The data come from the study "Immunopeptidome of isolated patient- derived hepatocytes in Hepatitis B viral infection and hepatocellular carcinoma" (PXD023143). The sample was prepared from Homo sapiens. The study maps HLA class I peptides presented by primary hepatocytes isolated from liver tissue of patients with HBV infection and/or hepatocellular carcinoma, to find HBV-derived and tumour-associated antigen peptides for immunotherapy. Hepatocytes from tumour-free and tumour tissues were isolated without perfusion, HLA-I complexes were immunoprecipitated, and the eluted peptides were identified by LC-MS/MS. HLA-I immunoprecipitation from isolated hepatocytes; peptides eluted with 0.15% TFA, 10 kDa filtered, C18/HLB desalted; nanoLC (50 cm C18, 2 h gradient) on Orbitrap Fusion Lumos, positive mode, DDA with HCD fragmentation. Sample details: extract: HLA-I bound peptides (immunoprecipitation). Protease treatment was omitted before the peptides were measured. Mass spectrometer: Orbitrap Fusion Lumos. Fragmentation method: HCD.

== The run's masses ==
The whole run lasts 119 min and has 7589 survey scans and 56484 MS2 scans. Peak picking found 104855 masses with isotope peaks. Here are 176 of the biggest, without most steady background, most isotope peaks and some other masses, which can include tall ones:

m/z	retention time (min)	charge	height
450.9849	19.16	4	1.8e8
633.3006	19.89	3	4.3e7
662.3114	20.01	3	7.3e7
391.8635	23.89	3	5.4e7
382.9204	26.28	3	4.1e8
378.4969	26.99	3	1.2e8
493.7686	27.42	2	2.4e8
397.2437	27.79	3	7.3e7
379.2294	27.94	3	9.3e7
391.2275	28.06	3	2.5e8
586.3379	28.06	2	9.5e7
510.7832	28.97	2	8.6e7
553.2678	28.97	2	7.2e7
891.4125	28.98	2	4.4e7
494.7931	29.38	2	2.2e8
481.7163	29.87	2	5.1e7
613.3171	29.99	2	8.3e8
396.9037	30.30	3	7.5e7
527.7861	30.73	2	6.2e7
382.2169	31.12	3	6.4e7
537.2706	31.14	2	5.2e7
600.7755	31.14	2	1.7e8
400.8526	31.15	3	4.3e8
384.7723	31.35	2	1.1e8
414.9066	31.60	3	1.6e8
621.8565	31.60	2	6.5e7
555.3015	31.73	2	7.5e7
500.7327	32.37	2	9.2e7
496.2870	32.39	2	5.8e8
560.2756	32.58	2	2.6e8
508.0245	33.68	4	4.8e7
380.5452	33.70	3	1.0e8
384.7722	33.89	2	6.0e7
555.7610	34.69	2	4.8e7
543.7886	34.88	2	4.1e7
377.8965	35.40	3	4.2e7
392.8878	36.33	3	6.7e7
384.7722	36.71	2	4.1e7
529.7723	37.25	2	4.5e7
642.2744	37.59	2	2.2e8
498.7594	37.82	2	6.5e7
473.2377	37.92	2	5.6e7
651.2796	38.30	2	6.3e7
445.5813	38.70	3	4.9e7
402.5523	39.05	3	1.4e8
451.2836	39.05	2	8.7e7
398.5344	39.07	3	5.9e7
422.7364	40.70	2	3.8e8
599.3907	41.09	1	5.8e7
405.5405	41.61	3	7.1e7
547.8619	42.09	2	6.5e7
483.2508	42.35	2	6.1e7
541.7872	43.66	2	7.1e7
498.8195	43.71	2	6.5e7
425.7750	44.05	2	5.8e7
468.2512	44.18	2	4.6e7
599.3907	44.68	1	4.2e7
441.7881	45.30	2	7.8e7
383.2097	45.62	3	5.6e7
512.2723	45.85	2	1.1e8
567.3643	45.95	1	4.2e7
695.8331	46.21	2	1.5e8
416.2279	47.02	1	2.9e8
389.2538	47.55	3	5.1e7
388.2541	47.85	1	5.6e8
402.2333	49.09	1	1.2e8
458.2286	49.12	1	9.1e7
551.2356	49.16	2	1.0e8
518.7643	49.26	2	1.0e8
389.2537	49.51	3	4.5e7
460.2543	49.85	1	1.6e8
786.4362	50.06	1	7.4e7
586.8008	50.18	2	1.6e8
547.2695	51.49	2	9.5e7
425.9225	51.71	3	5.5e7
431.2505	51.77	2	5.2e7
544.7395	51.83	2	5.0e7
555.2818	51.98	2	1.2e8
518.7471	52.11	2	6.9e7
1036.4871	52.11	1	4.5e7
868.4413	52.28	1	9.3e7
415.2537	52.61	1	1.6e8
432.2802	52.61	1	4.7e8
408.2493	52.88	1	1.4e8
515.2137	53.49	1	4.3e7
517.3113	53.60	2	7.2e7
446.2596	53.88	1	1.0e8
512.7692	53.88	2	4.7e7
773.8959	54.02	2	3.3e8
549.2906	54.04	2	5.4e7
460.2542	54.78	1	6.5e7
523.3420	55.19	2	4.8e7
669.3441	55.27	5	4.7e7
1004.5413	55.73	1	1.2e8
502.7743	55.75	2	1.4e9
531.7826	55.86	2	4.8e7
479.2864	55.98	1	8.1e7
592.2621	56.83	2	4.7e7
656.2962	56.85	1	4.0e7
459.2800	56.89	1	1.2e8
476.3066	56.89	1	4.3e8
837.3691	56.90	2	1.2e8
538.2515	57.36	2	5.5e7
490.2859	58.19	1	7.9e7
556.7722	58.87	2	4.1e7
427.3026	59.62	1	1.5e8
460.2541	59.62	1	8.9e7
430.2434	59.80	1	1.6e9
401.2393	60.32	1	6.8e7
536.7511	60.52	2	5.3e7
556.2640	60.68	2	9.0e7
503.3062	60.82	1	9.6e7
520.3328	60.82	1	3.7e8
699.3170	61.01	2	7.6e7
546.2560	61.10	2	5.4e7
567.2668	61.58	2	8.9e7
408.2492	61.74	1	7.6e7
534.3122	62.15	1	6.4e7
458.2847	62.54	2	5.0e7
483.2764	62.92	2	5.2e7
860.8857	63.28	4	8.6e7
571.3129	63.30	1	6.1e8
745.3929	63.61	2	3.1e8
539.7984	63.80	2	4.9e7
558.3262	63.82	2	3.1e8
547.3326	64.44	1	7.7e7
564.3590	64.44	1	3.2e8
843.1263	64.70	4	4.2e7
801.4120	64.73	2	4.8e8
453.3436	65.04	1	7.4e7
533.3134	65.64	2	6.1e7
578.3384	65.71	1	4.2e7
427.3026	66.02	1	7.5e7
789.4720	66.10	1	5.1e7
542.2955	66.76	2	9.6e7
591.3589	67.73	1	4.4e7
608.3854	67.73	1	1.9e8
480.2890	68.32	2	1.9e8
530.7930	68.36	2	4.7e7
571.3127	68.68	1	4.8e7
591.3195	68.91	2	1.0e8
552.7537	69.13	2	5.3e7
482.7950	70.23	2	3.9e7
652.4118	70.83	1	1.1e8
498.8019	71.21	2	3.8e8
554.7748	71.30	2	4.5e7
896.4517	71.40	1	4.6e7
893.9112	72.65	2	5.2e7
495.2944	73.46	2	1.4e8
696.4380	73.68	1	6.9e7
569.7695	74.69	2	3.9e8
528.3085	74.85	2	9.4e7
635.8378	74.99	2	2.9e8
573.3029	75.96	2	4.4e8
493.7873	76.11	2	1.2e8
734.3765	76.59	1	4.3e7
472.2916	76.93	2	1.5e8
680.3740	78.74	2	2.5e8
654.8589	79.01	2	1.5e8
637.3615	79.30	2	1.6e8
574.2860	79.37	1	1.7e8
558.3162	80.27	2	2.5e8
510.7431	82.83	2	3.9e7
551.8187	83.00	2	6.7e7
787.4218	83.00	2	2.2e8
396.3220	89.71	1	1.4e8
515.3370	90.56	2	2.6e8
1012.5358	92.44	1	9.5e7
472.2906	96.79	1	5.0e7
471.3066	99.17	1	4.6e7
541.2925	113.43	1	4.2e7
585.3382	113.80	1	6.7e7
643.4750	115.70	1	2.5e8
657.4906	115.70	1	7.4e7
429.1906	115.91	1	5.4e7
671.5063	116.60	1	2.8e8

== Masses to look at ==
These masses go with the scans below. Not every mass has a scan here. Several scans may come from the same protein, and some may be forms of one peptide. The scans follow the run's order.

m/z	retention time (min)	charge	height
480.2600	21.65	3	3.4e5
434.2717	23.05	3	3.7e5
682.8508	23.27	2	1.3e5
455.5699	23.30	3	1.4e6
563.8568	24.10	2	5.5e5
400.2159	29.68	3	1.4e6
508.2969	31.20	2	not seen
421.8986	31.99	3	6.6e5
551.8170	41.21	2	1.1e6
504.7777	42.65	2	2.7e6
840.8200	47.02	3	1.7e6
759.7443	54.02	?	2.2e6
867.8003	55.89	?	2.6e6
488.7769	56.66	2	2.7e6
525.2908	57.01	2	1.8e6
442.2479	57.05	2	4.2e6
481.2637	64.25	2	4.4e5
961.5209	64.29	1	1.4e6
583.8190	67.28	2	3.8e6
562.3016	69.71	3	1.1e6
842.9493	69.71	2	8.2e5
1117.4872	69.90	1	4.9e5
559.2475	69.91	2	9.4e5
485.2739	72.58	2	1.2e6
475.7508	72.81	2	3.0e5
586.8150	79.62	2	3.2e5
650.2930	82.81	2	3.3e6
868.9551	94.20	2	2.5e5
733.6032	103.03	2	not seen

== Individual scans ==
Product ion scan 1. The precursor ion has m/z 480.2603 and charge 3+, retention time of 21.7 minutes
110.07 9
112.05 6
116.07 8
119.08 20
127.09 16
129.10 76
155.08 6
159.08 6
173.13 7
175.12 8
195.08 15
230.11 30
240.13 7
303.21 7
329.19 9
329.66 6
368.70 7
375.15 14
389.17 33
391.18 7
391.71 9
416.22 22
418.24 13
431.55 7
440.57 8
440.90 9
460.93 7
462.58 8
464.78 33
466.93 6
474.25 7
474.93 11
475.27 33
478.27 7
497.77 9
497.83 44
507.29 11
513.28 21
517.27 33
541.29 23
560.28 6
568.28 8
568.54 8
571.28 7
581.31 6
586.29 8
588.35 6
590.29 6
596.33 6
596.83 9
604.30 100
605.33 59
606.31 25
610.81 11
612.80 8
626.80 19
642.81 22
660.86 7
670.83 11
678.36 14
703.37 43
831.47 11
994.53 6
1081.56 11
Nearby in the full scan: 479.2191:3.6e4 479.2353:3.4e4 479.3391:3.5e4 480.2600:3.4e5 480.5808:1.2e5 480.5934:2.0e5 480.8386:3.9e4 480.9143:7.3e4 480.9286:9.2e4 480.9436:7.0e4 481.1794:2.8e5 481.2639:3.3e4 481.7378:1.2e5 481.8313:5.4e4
Candidate peptides: {"TQKSYKVSTSGPR": "almost certain"}
Protein: Keratin, type II cytoskeletal 8 (KRT8, P05787) (or a close relative)
Fragment assignments: y1 175.12, y3 329.19, y4 416.22, y5 517.27, y6 604.30, y7 703.37, y8 831.47, y9 994.53, y9^2 497.77, y10 1081.56, y10^2 541.29, y11^2 605.33, b2 230.11, b6^2 368.70, b7^2 418.24, y6-H2O 586.29, y11-H2O^2 596.33, y11-NH3^2 596.83, y12-NH3^2 660.86, b5-H2O 590.29, precursor-H2O^3 474.25, GP-CO internal 127.09, GP internal 155.08, SYKV internal 478.27, KSYK internal 507.29

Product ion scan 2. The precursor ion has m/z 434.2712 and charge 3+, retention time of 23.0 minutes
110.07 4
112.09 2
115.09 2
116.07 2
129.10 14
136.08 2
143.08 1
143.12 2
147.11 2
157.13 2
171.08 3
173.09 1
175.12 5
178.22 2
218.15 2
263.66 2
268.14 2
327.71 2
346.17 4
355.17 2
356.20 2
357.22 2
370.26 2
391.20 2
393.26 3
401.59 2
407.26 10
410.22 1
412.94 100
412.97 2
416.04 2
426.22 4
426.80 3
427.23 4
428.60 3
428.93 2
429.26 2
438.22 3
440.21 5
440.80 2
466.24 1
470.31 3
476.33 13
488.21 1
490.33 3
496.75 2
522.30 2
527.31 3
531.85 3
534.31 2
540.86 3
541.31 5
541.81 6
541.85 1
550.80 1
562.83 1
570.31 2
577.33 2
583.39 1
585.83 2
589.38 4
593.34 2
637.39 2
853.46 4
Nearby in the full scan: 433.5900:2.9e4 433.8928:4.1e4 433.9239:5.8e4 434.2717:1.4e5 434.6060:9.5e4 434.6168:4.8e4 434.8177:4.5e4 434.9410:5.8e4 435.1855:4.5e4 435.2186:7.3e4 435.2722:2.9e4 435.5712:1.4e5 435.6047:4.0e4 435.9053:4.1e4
Candidate peptides: {"RVRNKLIVM(+15.99)R": "highly likely"}
Protein: Transcription elongation factor A protein-like 9 (TCEAL9, Q9UHQ7)
Fragment assignments: y1 175.12, y4 534.31, b4^2 263.66, b5^2 327.71, b7^2 440.80, b8^2 490.33, y3-CH4SO 357.22, y4-CH4SO 470.31, y5-CH4SO 583.39, b5-NH3 637.39, precursor-CH4SO^3 412.94, precursor-NH3^3 428.60, R-NH3 immonium 112.09

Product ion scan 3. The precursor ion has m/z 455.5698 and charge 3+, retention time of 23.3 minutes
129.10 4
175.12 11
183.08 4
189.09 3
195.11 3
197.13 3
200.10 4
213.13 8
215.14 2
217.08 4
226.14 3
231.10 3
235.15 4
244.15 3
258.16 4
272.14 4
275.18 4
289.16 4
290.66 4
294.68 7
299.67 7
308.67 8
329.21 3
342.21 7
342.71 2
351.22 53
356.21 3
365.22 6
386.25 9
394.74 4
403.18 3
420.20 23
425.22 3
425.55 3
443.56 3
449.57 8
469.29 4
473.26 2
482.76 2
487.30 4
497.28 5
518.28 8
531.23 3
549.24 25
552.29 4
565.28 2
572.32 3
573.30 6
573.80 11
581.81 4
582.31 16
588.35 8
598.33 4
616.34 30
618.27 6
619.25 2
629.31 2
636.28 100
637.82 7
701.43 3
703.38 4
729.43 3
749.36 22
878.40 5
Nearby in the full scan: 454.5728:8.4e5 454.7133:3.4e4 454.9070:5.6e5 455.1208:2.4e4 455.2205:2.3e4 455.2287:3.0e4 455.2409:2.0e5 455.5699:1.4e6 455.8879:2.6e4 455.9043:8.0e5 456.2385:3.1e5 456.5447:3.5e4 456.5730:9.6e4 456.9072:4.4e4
Candidate peptides: {"RTKTEISEMNR": "almost certain"}
Protein: Keratin, type II cytoskeletal 8 (KRT8, P05787) (or a close relative)
Fragment assignments: y1 175.12, y2 289.16, y3 420.20, y4 549.24, y5 636.28, y6 749.36, y7 878.40, b2 258.16, b3 386.25, b4 487.30, b4^2 244.15, b5 616.34, b5^2 308.67, b6 729.43, b6^2 365.22, b8^2 473.26, y2-NH3 272.14, y3-NH3 403.18, y4-H2O 531.23, y5-H2O 618.27, y5-NH3 619.25, b4-H2O 469.29, b4-H2O^2 235.15, b5-H2O 598.33, b5-H2O^2 299.67, b6-H2O^2 356.21, a5 588.35, a6 701.43, precursor-H2O^3 449.57, SE-CO internal 189.09, SE internal 217.08, TE internal 231.10

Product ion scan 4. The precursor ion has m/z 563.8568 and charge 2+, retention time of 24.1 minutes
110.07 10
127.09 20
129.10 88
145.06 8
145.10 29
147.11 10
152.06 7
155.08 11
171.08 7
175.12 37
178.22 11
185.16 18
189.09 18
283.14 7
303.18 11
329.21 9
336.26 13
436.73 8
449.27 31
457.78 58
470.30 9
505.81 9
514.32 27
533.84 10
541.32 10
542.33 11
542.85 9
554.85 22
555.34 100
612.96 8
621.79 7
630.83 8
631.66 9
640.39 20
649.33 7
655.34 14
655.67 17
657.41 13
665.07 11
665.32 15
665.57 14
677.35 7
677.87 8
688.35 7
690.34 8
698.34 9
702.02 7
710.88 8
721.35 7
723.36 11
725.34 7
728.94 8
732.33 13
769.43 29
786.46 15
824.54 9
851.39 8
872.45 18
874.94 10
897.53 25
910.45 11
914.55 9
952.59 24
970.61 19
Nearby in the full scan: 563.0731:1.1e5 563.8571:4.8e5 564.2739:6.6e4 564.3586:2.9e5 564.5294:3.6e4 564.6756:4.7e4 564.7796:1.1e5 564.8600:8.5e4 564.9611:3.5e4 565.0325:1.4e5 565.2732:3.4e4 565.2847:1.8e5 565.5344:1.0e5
Candidate peptides: {"VLKEVVRQR": "highly likely"}
Protein: ATP-dependent RNA helicase DHX15 (DHX15, O43143)
Fragment assignments: y1 175.12, y2 303.18, y5 657.41, y5^2 329.21, y6 786.46, y7 914.55, y7^2 457.78, y8^2 514.32, b4 470.30, b7 824.54, b8 952.59, y4-NH3 541.32, y5-NH3 640.39, y6-NH3 769.43, y7-NH3 897.53, y7-NH3^2 449.27, y8-NH3^2 505.81, a2 185.16, precursor-H2O^2 554.85, precursor-NH3^2 555.34

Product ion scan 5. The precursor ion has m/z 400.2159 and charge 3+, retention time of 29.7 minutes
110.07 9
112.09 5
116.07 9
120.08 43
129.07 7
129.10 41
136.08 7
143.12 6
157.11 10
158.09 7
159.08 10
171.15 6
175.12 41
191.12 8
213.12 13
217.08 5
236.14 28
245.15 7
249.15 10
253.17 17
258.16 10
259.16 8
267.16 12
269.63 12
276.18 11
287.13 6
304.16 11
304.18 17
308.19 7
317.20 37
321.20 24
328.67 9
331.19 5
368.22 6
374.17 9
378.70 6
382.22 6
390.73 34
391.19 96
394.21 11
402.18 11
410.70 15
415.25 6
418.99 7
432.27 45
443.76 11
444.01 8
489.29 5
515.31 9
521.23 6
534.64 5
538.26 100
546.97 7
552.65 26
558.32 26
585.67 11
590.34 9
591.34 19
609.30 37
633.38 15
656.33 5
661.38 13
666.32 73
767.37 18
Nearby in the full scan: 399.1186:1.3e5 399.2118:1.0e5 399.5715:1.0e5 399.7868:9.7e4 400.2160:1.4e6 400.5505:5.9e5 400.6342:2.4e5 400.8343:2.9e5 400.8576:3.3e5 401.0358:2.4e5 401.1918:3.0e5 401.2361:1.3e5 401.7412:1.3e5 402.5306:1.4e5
Candidate peptides: {"RFKTGAFSER": "almost certain"}
Protein: Ras-related protein Rab-43 (RAB43, Q86YS6)
Fragment assignments: y1 175.12, y2 304.16, y3 391.19, y4 538.26, y4^2 269.63, y5 609.30, y6 666.32, y7 767.37, b2 304.18, b3 432.27, b4^2 267.16, b5 590.34, b6 661.38, b6^2 331.19, y1-H2O 157.11, y1-NH3 158.09, y2-NH3 287.13, y3-NH3 374.17, y4-NH3 521.23, b3-NH3 415.25, b4-H2O 515.31, b4-H2O^2 258.16, a2 276.18, a6 633.38, precursor-H2O^3 394.21, GA internal 129.07, TG internal 159.08, SE internal 217.08, R-NH3 immonium 112.09, F immonium 120.08

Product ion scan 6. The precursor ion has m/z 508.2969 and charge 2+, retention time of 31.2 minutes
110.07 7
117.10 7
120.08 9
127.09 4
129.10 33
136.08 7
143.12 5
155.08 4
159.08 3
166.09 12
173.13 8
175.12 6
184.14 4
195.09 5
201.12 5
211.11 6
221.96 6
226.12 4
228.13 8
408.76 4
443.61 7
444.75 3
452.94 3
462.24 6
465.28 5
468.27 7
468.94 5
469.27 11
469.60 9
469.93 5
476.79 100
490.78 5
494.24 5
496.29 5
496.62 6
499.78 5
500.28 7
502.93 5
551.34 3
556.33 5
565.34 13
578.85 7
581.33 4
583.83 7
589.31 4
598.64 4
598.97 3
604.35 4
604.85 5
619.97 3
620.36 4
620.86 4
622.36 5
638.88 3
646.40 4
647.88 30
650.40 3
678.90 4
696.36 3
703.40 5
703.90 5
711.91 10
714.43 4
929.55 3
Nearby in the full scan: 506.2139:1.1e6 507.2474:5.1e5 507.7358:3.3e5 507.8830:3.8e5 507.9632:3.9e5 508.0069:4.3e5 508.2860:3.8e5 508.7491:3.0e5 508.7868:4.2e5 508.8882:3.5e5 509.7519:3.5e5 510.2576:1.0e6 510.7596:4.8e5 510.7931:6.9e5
Candidate peptides: no confident match

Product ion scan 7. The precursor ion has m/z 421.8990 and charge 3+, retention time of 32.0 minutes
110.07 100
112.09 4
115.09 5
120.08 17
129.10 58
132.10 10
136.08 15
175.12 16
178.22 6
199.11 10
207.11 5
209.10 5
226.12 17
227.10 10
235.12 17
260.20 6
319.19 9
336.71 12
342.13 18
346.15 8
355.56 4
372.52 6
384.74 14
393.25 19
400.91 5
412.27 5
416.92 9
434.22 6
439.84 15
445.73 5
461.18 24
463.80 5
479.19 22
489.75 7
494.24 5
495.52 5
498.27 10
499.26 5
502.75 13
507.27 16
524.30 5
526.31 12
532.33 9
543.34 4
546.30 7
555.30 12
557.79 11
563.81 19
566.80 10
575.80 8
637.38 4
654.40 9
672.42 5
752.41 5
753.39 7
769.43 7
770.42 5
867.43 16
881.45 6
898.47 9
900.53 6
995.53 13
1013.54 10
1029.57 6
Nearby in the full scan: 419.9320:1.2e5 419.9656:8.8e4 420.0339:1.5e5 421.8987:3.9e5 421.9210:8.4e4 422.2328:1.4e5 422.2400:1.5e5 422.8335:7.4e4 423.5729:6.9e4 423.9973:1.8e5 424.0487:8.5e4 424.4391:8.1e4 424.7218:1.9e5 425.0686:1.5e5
Candidate peptides: {"HPEDLRAANKL": "almost certain"}
Protein: ADP-ribosylation factor-binding protein GGA1 (GGA1, Q9UJY5)
Fragment assignments: y1 132.10, y2 260.20, y6 672.42, y6^2 336.71, y7^2 393.25, y8 900.53, y9 1029.57, y10^2 563.81, b2 235.12, b4 479.19, b8^2 445.73, b9^2 502.75, b10^2 566.80, y7-NH3^2 384.74, y10-NH3^2 555.30, b3-H2O 346.15, b4-H2O 461.18, b10-H2O^2 557.79, PE-CO internal 199.11, PE internal 227.10, PED internal 342.13, LRAA internal 412.27, H immonium 110.07, R-NH3 immonium 112.09

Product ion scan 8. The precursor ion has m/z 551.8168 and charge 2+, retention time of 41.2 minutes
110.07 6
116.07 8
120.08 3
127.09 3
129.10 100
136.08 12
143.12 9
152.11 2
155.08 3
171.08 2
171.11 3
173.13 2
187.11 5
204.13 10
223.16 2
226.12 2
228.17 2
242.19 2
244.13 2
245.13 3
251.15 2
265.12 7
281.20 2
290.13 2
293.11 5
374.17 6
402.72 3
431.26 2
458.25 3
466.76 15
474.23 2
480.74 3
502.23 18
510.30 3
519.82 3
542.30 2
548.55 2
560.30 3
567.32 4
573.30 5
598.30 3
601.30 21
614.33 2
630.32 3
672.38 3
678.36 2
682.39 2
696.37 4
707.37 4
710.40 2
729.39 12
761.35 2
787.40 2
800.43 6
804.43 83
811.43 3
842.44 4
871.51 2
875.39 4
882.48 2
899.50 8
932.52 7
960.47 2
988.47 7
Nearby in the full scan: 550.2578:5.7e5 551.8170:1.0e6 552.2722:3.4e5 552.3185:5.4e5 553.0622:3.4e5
Candidate peptides: {"GLKPFEQVKG": "almost certain"}
Protein: Long-chain-fatty-acid--CoA ligase 1 (ACSL1, P33121)
Fragment assignments: y2 204.13, y4 431.26, y5 560.30, y6 707.37, y7 804.43, y7^2 402.72, y8 932.52, y8^2 466.76, b2 171.11, b6 672.38, b7 800.43, b8 899.50, y2-NH3 187.11, y7-NH3 787.40, y8-NH3^2 458.25, b3-H2O 281.20, b8-NH3 882.48, a2 143.12, a8 871.51, PFE internal 374.17, PFEQ internal 502.23, PFEQV internal 601.30, PFEQVK internal 729.39, F immonium 120.08

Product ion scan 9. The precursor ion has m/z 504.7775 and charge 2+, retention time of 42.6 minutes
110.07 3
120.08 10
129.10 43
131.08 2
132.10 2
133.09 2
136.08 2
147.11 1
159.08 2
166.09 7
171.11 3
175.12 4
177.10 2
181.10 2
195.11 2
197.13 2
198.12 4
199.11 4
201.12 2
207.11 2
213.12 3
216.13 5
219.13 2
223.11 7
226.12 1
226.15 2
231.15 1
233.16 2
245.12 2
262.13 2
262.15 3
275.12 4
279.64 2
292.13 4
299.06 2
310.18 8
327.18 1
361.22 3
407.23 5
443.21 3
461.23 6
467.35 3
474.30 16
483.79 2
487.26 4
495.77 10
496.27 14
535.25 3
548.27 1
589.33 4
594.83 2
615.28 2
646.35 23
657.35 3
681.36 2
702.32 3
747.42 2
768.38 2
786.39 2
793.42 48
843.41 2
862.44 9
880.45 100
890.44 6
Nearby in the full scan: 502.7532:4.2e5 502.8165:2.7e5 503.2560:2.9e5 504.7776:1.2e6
Candidate peptides: {"KSFGDLVSR": "almost certain"}
Protein: Zinc finger protein 317 (ZNF317, Q96PQ6)
Fragment assignments: y1 175.12, y2 262.15, y3 361.22, y4 474.30, y5 589.33, y6 646.35, y7 793.42, y8 880.45, b2 216.13, b5 535.25, y2-NH3 245.12, y8-H2O 862.44, b2-H2O 198.12, b2-NH3 199.11, precursor-H2O^2 495.77, precursor-NH3^2 496.27, SFG internal 292.13, F immonium 120.08
Further peaks fit a co-eluting peptide: HHSVPVEGF/2 at m/z 504.75, with y1 166.09, y2 223.11, b2 275.12, b4 461.23, y5 548.27, b6 657.35, b7 786.39, b8 843.41

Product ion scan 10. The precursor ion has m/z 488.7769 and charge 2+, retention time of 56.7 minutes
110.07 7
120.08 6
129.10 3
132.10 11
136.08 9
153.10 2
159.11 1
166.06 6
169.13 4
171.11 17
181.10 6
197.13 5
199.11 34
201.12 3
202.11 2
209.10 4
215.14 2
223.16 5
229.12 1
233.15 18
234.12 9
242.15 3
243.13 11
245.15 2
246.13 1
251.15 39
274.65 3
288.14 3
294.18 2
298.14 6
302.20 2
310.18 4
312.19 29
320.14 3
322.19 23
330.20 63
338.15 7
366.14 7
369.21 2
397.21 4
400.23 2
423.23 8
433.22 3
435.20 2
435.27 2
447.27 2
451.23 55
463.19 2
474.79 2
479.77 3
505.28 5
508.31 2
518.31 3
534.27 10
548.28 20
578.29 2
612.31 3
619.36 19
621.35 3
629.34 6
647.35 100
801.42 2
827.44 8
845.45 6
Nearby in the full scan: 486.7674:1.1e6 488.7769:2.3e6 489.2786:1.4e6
Candidate peptides: {"LHAEPVPTL": "almost certain"}
Protein: Sialoadhesin (SIGLEC1, Q9BZZ2)
Fragment assignments: y1 132.10, y2 233.15, y3 330.20, b2 251.15, b3 322.19, b4 451.23, b5 548.28, b5^2 274.65, b6 647.35, b8 845.45, b8^2 423.23, y2-H2O 215.14, y3-H2O 312.19, y5-H2O 508.31, b4-H2O 433.22, b6-H2O 629.34, b8-H2O 827.44, a2 223.16, a6 619.36, precursor-H2O^2 479.77, PV-CO internal 169.13, PT-CO internal 171.11, PT-H2O internal 181.10, PV internal 197.13, PT internal 199.11, HA internal 209.10, PVP internal 294.18, AEP internal 298.14, HAE-H2O internal 320.14, HAE internal 338.15, AEPV internal 397.21, HAEP internal 435.20, H immonium 110.07

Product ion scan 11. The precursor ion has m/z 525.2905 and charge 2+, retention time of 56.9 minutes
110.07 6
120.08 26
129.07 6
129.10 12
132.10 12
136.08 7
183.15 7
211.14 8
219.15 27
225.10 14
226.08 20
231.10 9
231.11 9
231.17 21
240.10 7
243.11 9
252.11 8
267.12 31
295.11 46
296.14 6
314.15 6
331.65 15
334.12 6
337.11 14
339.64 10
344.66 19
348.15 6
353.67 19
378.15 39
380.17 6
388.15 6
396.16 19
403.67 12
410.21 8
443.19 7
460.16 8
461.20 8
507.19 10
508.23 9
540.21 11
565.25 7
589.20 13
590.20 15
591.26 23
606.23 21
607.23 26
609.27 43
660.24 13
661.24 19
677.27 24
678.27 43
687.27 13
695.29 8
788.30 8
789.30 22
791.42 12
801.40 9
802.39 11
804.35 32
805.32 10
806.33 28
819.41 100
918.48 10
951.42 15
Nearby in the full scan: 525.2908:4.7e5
Candidate peptides: {"NHQGATPLVL": "almost certain"}
Protein: Ankyrin repeat domain-containing protein 46 (ANKRD46, Q86W74)
Fragment assignments: y1 132.10, y2 231.17, b2 252.11, b3 380.17, b5 508.23, b6 609.27, b7^2 353.67, b8 819.41, b8^2 410.21, b9 918.48, b6-H2O 591.26, b6-H2O^2 296.14, b7-H2O^2 344.66, b8-H2O 801.40, b8-NH3 802.39, a8 791.42, H immonium 110.07

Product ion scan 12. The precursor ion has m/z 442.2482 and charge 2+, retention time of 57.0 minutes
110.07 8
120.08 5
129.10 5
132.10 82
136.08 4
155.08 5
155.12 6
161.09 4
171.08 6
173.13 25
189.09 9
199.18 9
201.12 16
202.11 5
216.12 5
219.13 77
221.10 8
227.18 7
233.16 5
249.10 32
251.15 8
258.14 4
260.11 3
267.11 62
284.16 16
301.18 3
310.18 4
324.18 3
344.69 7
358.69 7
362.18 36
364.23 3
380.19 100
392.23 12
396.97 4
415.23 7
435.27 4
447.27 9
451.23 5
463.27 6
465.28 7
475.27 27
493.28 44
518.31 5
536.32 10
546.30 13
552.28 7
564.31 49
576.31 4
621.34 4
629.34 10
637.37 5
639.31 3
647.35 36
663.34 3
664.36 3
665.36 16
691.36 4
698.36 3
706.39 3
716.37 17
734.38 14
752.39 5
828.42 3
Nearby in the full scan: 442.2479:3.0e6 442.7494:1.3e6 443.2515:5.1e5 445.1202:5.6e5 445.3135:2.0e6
Candidate peptides: {"EHLLATSL": "almost certain"}
Protein: Sialoadhesin (SIGLEC1, Q9BZZ2)
Fragment assignments: y1 132.10, y2 219.13, b2 267.11, b3 380.19, b4 493.28, b5 564.31, b6 665.36, b7 752.39, y2-H2O 201.12, b2-H2O 249.10, b3-H2O 362.18, b4-H2O 475.27, b5-H2O 546.30, b6-H2O 647.35, b6-H2O^2 324.18, b7-H2O 734.38, a4 465.28, a5 536.32, a6 637.37, TS-CO internal 161.09, TS-H2O internal 171.08, TS internal 189.09, LL-CO internal 199.18, LL internal 227.18, HL internal 251.15, HLL internal 364.23, HLLA internal 435.27, H immonium 110.07

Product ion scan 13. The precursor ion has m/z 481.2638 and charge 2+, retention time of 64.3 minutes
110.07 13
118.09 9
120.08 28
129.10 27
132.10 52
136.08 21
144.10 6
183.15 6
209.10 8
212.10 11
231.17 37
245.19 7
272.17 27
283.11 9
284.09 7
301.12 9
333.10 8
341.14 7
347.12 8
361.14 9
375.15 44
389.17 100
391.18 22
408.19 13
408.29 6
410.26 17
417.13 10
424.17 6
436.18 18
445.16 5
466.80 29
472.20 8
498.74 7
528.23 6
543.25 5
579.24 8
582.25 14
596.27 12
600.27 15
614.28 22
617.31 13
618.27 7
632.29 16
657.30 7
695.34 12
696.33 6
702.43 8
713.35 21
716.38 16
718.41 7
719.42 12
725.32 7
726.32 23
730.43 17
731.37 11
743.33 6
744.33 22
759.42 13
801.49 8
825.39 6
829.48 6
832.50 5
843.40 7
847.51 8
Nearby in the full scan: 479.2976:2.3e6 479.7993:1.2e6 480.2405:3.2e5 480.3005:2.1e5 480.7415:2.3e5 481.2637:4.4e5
Candidate peptides: {"QISDTSVVL": "highly likely"}
Protein: Keratin, type II cytoskeletal 8 (KRT8, P05787) (or a close relative)
Fragment assignments: y1 132.10, y2 231.17, b6 632.29, b7 731.37, b5-NH3 528.23, b6-H2O 614.28, b7-H2O 713.35

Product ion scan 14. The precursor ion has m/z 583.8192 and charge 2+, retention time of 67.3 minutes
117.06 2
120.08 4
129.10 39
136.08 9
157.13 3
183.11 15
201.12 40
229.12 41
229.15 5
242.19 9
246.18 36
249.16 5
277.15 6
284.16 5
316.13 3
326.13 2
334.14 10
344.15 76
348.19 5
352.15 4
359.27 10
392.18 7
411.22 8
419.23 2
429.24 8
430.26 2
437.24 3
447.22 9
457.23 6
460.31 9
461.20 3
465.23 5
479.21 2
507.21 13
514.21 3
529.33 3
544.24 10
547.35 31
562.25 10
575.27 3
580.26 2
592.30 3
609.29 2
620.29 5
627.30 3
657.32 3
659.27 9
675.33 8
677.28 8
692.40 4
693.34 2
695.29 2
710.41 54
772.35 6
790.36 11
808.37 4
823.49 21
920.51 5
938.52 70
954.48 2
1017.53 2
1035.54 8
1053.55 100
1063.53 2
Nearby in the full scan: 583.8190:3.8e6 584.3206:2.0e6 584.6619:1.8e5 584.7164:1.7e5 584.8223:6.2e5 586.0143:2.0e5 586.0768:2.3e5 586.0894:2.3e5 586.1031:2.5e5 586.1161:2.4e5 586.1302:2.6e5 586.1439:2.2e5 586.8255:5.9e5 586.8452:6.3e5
Candidate peptides: {"IDDLYSTIKV": "almost certain"}
Protein: Long-chain-fatty-acid--CoA ligase 1 (ACSL1, P33121)
Fragment assignments: y2 246.18, y3 359.27, y4 460.31, y5 547.35, y6 710.41, y7 823.49, y8 938.52, y9 1053.55, b2 229.12, b3 344.15, b4 457.23, b5 620.29, b7 808.37, y2-NH3 229.15, y5-H2O 529.33, y6-H2O 692.40, y8-H2O 920.51, y9-H2O 1035.54, b3-H2O 326.13, b7-H2O 790.36, a2 201.12, a4 429.24, a5 592.30, IK internal 242.19, LY-CO internal 249.16, LY internal 277.15, YST-H2O internal 334.14, YST internal 352.15, DLY internal 392.18, STIK internal 430.26, LYST internal 465.23, DLYS internal 479.21, DDLY internal 507.21, Y immonium 136.08

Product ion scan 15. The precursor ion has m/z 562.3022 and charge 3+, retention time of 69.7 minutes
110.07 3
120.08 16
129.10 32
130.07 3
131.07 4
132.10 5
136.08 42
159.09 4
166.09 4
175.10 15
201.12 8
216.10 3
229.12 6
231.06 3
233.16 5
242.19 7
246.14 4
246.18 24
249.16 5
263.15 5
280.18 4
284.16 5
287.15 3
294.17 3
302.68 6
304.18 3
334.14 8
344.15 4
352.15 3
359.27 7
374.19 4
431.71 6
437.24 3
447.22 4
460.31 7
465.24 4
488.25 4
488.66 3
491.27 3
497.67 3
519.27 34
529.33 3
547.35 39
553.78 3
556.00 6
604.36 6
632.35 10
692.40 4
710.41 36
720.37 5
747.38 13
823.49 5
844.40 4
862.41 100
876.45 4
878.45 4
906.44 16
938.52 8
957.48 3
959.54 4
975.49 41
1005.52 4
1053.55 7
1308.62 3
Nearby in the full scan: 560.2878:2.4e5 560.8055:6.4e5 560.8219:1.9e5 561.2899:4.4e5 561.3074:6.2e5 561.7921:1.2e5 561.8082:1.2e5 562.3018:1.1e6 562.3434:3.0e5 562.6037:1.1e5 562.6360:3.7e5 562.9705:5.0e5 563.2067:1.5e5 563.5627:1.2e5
Relative to scan 14, the neutral mass is about 518.26 Da heavier. The peaks in common include scan 14's y2, y3, y4, y5, y6, y7, y8 and y9. Moved by the same mass: scan 14's b2 to 747.38 (b6 here), b3 to 862.41 (b7 here), b4 to 975.49 (b8 here).
Candidate peptides: {"FRSQIDDLYSTIKV": "almost certain"}
Protein: Long-chain-fatty-acid--CoA ligase 1 (ACSL1, P33121)
Fragment assignments: y2 246.18, y3 359.27, y4 460.31, y5 547.35, y6 710.41, y7 823.49, y8 938.52, y9 1053.55, b2 304.18, b4 519.27, b5 632.35, b6 747.38, b6^2 374.19, b7 862.41, b7^2 431.71, b8 975.49, b8^2 488.25, b12^2 720.37, y5-H2O 529.33, y6-H2O 692.40, b2-NH3 287.15, b7-H2O 844.40, b8-H2O 957.48, b11-H2O 1308.62, a4 491.27, a5 604.36, ID-CO internal 201.12, SQ internal 216.10, ID internal 229.12, DD internal 231.06, IK internal 242.19, YST-H2O internal 334.14, IDD internal 344.15, YST internal 352.15, F immonium 120.08, Y immonium 136.08

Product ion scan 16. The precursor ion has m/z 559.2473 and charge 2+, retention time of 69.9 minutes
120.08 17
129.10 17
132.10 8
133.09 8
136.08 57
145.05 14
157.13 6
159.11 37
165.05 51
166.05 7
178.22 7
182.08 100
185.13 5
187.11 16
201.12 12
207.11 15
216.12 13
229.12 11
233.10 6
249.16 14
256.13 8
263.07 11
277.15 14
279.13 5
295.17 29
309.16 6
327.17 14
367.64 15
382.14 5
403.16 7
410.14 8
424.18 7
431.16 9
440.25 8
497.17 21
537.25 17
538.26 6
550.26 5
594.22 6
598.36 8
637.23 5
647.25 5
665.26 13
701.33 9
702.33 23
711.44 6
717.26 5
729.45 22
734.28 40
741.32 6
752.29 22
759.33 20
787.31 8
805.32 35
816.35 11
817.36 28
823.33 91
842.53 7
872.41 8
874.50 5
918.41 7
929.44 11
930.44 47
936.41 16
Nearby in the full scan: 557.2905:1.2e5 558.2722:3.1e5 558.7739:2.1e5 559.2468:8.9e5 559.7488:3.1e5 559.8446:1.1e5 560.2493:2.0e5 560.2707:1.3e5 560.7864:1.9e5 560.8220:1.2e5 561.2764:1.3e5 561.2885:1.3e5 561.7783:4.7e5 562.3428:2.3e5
Candidate peptides: {"SFM(+15.99)DPASALY": "almost certain"}
Protein: Proteasome subunit beta type-4 (PSMB4, P28070)
Fragment assignments: y1 182.08, y2 295.17, b3 382.14, b4 497.17, b5 594.22, b6 665.26, b7 752.29, b8 823.33, b9 936.41, y2-H2O 277.15, b6-H2O 647.25, b7-H2O 734.28, b8-CH4SO 759.33, b8-H2O 805.32, b9-CH4SO 872.41, b9-H2O 918.41, a2 207.11, AL-CO internal 157.13, AL internal 185.13, PAS internal 256.13, M(+15.99)D internal 263.07, PASA internal 327.17, FM(+15.99)D internal 410.14, M(+15.99)DPA internal 431.16, PASAL internal 440.25, F immonium 120.08, Y immonium 136.08
Further peaks fit a co-eluting peptide: SVLDYFSER/2 at m/z 558.27, with b2 187.11, y4 538.26, y5 701.33, y6 816.35, y7 929.44

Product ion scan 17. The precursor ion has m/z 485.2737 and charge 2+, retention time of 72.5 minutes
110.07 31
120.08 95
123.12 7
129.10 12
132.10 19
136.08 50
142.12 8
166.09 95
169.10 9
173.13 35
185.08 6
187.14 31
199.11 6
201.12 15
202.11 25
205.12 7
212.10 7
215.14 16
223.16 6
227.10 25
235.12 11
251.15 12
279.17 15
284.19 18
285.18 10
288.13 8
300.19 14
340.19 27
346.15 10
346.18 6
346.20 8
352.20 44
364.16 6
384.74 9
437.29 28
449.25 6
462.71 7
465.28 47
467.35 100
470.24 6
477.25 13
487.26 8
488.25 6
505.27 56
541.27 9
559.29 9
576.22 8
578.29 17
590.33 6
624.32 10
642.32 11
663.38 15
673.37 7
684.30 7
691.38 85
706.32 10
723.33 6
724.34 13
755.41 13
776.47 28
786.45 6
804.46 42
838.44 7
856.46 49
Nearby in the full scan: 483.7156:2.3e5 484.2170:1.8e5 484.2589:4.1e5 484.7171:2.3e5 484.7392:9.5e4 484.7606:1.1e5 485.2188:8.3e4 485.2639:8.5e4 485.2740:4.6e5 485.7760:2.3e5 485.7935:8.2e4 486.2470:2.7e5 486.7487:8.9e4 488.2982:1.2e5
Candidate peptides: {"ITLHPELF": "almost certain"}
Protein: Long-chain-fatty-acid--CoA ligase 1 (ACSL1, P33121)
Fragment assignments: y1 166.09, y2 279.17, y4 505.27, y5 642.32, y6 755.41, y7 856.46, b2 215.14, b4 465.28, b6 691.38, b6^2 346.20, b7 804.46, y4-H2O 487.26, y5-H2O 624.32, y7-H2O 838.44, b6-H2O 673.37, b7-H2O 786.45, a2 187.14, a4 437.29, a6 663.38, a7 776.47, PE-CO internal 199.11, LH-CO internal 223.16, PE internal 227.10, HP internal 235.12, LH internal 251.15, PEL internal 340.19, TLH internal 352.20, HPE internal 364.16, TLHP internal 449.25, LHPE internal 477.25, H immonium 110.07, F immonium 120.08

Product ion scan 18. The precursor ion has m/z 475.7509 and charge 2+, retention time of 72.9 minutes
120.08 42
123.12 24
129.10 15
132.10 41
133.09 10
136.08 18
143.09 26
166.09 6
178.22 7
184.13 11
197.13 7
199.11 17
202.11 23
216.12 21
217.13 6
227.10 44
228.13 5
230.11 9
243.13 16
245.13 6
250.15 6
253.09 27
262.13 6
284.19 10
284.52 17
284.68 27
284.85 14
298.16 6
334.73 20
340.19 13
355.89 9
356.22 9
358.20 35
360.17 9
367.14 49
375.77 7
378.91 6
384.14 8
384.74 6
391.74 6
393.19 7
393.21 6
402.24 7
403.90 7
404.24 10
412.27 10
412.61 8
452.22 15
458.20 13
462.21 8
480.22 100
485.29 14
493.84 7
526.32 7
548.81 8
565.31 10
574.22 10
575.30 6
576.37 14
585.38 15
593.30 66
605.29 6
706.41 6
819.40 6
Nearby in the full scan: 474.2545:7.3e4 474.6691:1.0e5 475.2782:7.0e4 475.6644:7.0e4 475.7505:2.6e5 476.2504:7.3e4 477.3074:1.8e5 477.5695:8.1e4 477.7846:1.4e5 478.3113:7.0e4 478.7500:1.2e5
Candidate peptides: {"DHNLLPEL": "almost certain"}
Protein: Baculoviral IAP repeat-containing protein 1 (NAIP, Q13075)
Fragment assignments: y1 132.10, y3 358.20, b2 253.09, b3 367.14, b4 480.22, b5 593.30, b7 819.40, y2-H2O 243.13, y3-H2O 340.19, b4-H2O 462.21, a4 452.22, a5 565.31

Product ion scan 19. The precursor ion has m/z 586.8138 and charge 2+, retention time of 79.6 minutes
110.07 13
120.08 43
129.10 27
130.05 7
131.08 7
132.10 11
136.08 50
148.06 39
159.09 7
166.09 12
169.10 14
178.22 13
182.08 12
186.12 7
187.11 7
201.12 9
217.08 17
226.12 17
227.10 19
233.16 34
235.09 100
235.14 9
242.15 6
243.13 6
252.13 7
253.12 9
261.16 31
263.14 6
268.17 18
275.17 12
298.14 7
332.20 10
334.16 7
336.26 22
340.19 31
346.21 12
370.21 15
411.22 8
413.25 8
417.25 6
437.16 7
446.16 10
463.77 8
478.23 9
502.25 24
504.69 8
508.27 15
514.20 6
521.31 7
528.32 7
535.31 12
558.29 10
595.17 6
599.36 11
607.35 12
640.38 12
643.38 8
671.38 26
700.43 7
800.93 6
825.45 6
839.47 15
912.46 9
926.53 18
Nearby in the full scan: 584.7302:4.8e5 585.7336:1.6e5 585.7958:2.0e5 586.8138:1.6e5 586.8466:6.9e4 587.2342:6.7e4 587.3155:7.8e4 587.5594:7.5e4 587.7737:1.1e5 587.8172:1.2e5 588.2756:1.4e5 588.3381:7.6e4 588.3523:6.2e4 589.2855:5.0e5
Candidate peptides: {"FLAPELPAVSE": "almost certain"}
Protein: Trifunctional enzyme subunit beta, mitochondrial (HADHB, P55084)
Fragment assignments: y1 148.06, y2 235.09, y3 334.16, y5 502.25, y9 912.46, b2 261.16, b3 332.20, b5 558.29, b6 671.38, b8 839.47, y1-H2O 130.05, y2-H2O 217.08, a2 233.16, a6 643.38, PAV internal 268.17, APE internal 298.14, PEL internal 340.19, LAPE internal 411.22, PELPA internal 508.27, PELPAV internal 607.35, F immonium 120.08

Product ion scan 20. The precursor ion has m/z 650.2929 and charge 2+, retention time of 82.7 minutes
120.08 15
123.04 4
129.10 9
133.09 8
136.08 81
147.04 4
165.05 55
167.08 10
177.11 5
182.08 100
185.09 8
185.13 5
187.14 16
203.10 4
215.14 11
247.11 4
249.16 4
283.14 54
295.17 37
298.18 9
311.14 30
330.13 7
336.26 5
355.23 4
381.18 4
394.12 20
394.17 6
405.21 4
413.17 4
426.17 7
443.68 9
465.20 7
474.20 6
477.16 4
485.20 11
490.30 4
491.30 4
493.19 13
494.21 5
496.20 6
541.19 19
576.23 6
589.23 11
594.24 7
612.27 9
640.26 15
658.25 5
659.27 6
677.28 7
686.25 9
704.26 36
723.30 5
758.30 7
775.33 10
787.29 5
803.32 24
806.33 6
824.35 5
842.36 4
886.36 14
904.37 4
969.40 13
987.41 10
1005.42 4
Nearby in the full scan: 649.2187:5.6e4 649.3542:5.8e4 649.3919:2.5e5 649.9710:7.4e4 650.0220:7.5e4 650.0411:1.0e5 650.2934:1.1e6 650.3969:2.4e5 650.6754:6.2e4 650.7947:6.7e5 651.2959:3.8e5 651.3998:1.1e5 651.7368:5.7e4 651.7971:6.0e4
Candidate peptides: {"YFYDDVTTLY": "almost certain"}
Protein: Long-chain-fatty-acid--CoA ligase 1 (ACSL1, P33121)
Fragment assignments: y1 182.08, y2 295.17, b2 311.14, b3 474.20, b4 589.23, b5 704.26, b6 803.32, b7 904.37, b8 1005.42, b5-H2O 686.25, b7-H2O 886.36, b8-H2O 987.41, a2 283.14, a6 775.33, TT-H2O internal 185.09, TL-CO internal 187.14, TT internal 203.10, TL internal 215.14, DDV internal 330.13, YDD internal 394.12, FYD internal 426.17, YDDV internal 493.19, FYDD internal 541.19, F immonium 120.08, Y immonium 136.08

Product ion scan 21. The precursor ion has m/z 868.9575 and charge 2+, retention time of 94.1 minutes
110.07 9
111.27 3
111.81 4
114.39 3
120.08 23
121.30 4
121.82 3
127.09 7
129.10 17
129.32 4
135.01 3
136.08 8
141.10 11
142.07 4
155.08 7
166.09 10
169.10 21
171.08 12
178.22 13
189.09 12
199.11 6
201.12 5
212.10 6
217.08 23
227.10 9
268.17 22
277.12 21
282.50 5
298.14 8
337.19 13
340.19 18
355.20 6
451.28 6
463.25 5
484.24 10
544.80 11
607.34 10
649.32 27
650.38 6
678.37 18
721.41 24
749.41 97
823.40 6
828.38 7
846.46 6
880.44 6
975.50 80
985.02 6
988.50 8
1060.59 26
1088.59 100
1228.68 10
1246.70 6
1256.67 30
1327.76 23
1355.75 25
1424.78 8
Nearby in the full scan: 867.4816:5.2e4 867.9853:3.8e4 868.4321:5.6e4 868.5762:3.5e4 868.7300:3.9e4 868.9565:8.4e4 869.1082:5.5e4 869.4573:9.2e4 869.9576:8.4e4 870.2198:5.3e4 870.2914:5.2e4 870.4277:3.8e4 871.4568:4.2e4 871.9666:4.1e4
Candidate peptides: {"RFNFLAPELPAVSEF": "almost certain"}
Protein: Trifunctional enzyme subunit beta, mitochondrial (HADHB, P55084)
Fragment assignments: y1 166.09, y6 649.32, y9 988.50, b5 678.37, b6 749.41, b7 846.46, b8 975.50, b9 1088.59, b9^2 544.80, b11 1256.67, b12 1355.75, y2-H2O 277.12, b13-H2O 1424.78, a6 721.41, a9 1060.59, a11 1228.68, a12 1327.76, AP-CO internal 141.10, AP internal 169.10, SE-CO internal 189.09, PE-CO internal 199.11, SE internal 217.08, PE internal 227.10, PAV internal 268.17, APE internal 298.14, PEL internal 340.19, PAVS internal 355.20, PAVSE internal 484.24, PELPAV internal 607.34, F immonium 120.08

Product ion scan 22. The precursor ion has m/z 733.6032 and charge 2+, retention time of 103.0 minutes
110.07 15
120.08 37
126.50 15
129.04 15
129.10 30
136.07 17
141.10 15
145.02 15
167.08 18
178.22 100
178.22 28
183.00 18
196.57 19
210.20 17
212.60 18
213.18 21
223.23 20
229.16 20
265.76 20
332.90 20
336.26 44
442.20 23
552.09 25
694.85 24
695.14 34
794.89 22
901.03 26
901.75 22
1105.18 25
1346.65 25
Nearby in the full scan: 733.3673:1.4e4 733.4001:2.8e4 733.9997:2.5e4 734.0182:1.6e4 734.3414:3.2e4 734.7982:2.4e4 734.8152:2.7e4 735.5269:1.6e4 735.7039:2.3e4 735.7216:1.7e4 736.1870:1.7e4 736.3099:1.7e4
Candidate peptides: not identified

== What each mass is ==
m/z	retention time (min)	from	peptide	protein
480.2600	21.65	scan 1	TQKSYKVSTSGPR	KRT8 (or a close relative)
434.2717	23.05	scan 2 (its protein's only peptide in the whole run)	RVRNKLIVM(+15.99)R	TCEAL9 (rests on one peptide)
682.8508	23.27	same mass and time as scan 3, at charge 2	RTKTEISEMNR	KRT8 (or a close relative)
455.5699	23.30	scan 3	RTKTEISEMNR	KRT8 (or a close relative)
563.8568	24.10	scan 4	VLKEVVRQR	DHX15
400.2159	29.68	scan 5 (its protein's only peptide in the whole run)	RFKTGAFSER	RAB43 (rests on one peptide)
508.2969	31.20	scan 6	unknown	-
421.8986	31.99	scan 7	HPEDLRAANKL	GGA1
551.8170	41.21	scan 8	GLKPFEQVKG	ACSL1
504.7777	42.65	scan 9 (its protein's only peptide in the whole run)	KSFGDLVSR	ZNF317 (rests on one peptide)
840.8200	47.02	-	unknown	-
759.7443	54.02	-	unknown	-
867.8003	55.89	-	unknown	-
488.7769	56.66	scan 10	LHAEPVPTL	SIGLEC1
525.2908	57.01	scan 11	NHQGATPLVL	ANKRD46
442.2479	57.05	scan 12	EHLLATSL	SIGLEC1
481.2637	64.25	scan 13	QISDTSVVL	KRT8 (or a close relative)
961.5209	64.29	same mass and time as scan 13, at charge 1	QISDTSVVL	KRT8 (or a close relative)
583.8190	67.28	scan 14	IDDLYSTIKV	ACSL1
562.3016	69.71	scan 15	FRSQIDDLYSTIKV	ACSL1
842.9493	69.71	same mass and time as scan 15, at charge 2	FRSQIDDLYSTIKV	ACSL1
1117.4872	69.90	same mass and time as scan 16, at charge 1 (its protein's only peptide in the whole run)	SFM(+15.99)DPASALY	PSMB4 (rests on one peptide)
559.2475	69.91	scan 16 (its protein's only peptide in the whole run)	SFM(+15.99)DPASALY	PSMB4 (rests on one peptide)
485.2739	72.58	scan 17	ITLHPELF	ACSL1
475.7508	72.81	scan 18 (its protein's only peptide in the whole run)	DHNLLPEL	NAIP (rests on one peptide)
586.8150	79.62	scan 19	FLAPELPAVSE	HADHB
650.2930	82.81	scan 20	YFYDDVTTLY	ACSL1
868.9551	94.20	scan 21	RFNFLAPELPAVSEF	HADHB
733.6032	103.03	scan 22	unknown	-

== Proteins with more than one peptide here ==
- Scans 1, 3 and 13: 3 peptides of Keratin, type II cytoskeletal 8 (KRT8, P05787). These scans cover residues 6-18, 238-246 and 302-312 of its 483 residues. 1 of the peptides could also come from a close relative.
- Scans 8, 14, 15, 17 and 20: 5 peptides of Long-chain-fatty-acid--CoA ligase 1 (ACSL1, P33121). These scans cover residues 84-93, 646-663 and 685-698 of its 698 residues.
- Scans 10 and 12: 2 peptides of Sialoadhesin (SIGLEC1, Q9BZZ2). These scans cover residues 833-840 and 1488-1496 of its 1709 residues.
- Scans 19 and 21: 2 peptides of Trifunctional enzyme subunit beta, mitochondrial (HADHB, P55084). These scans cover residues 203-217 of its 474 residues.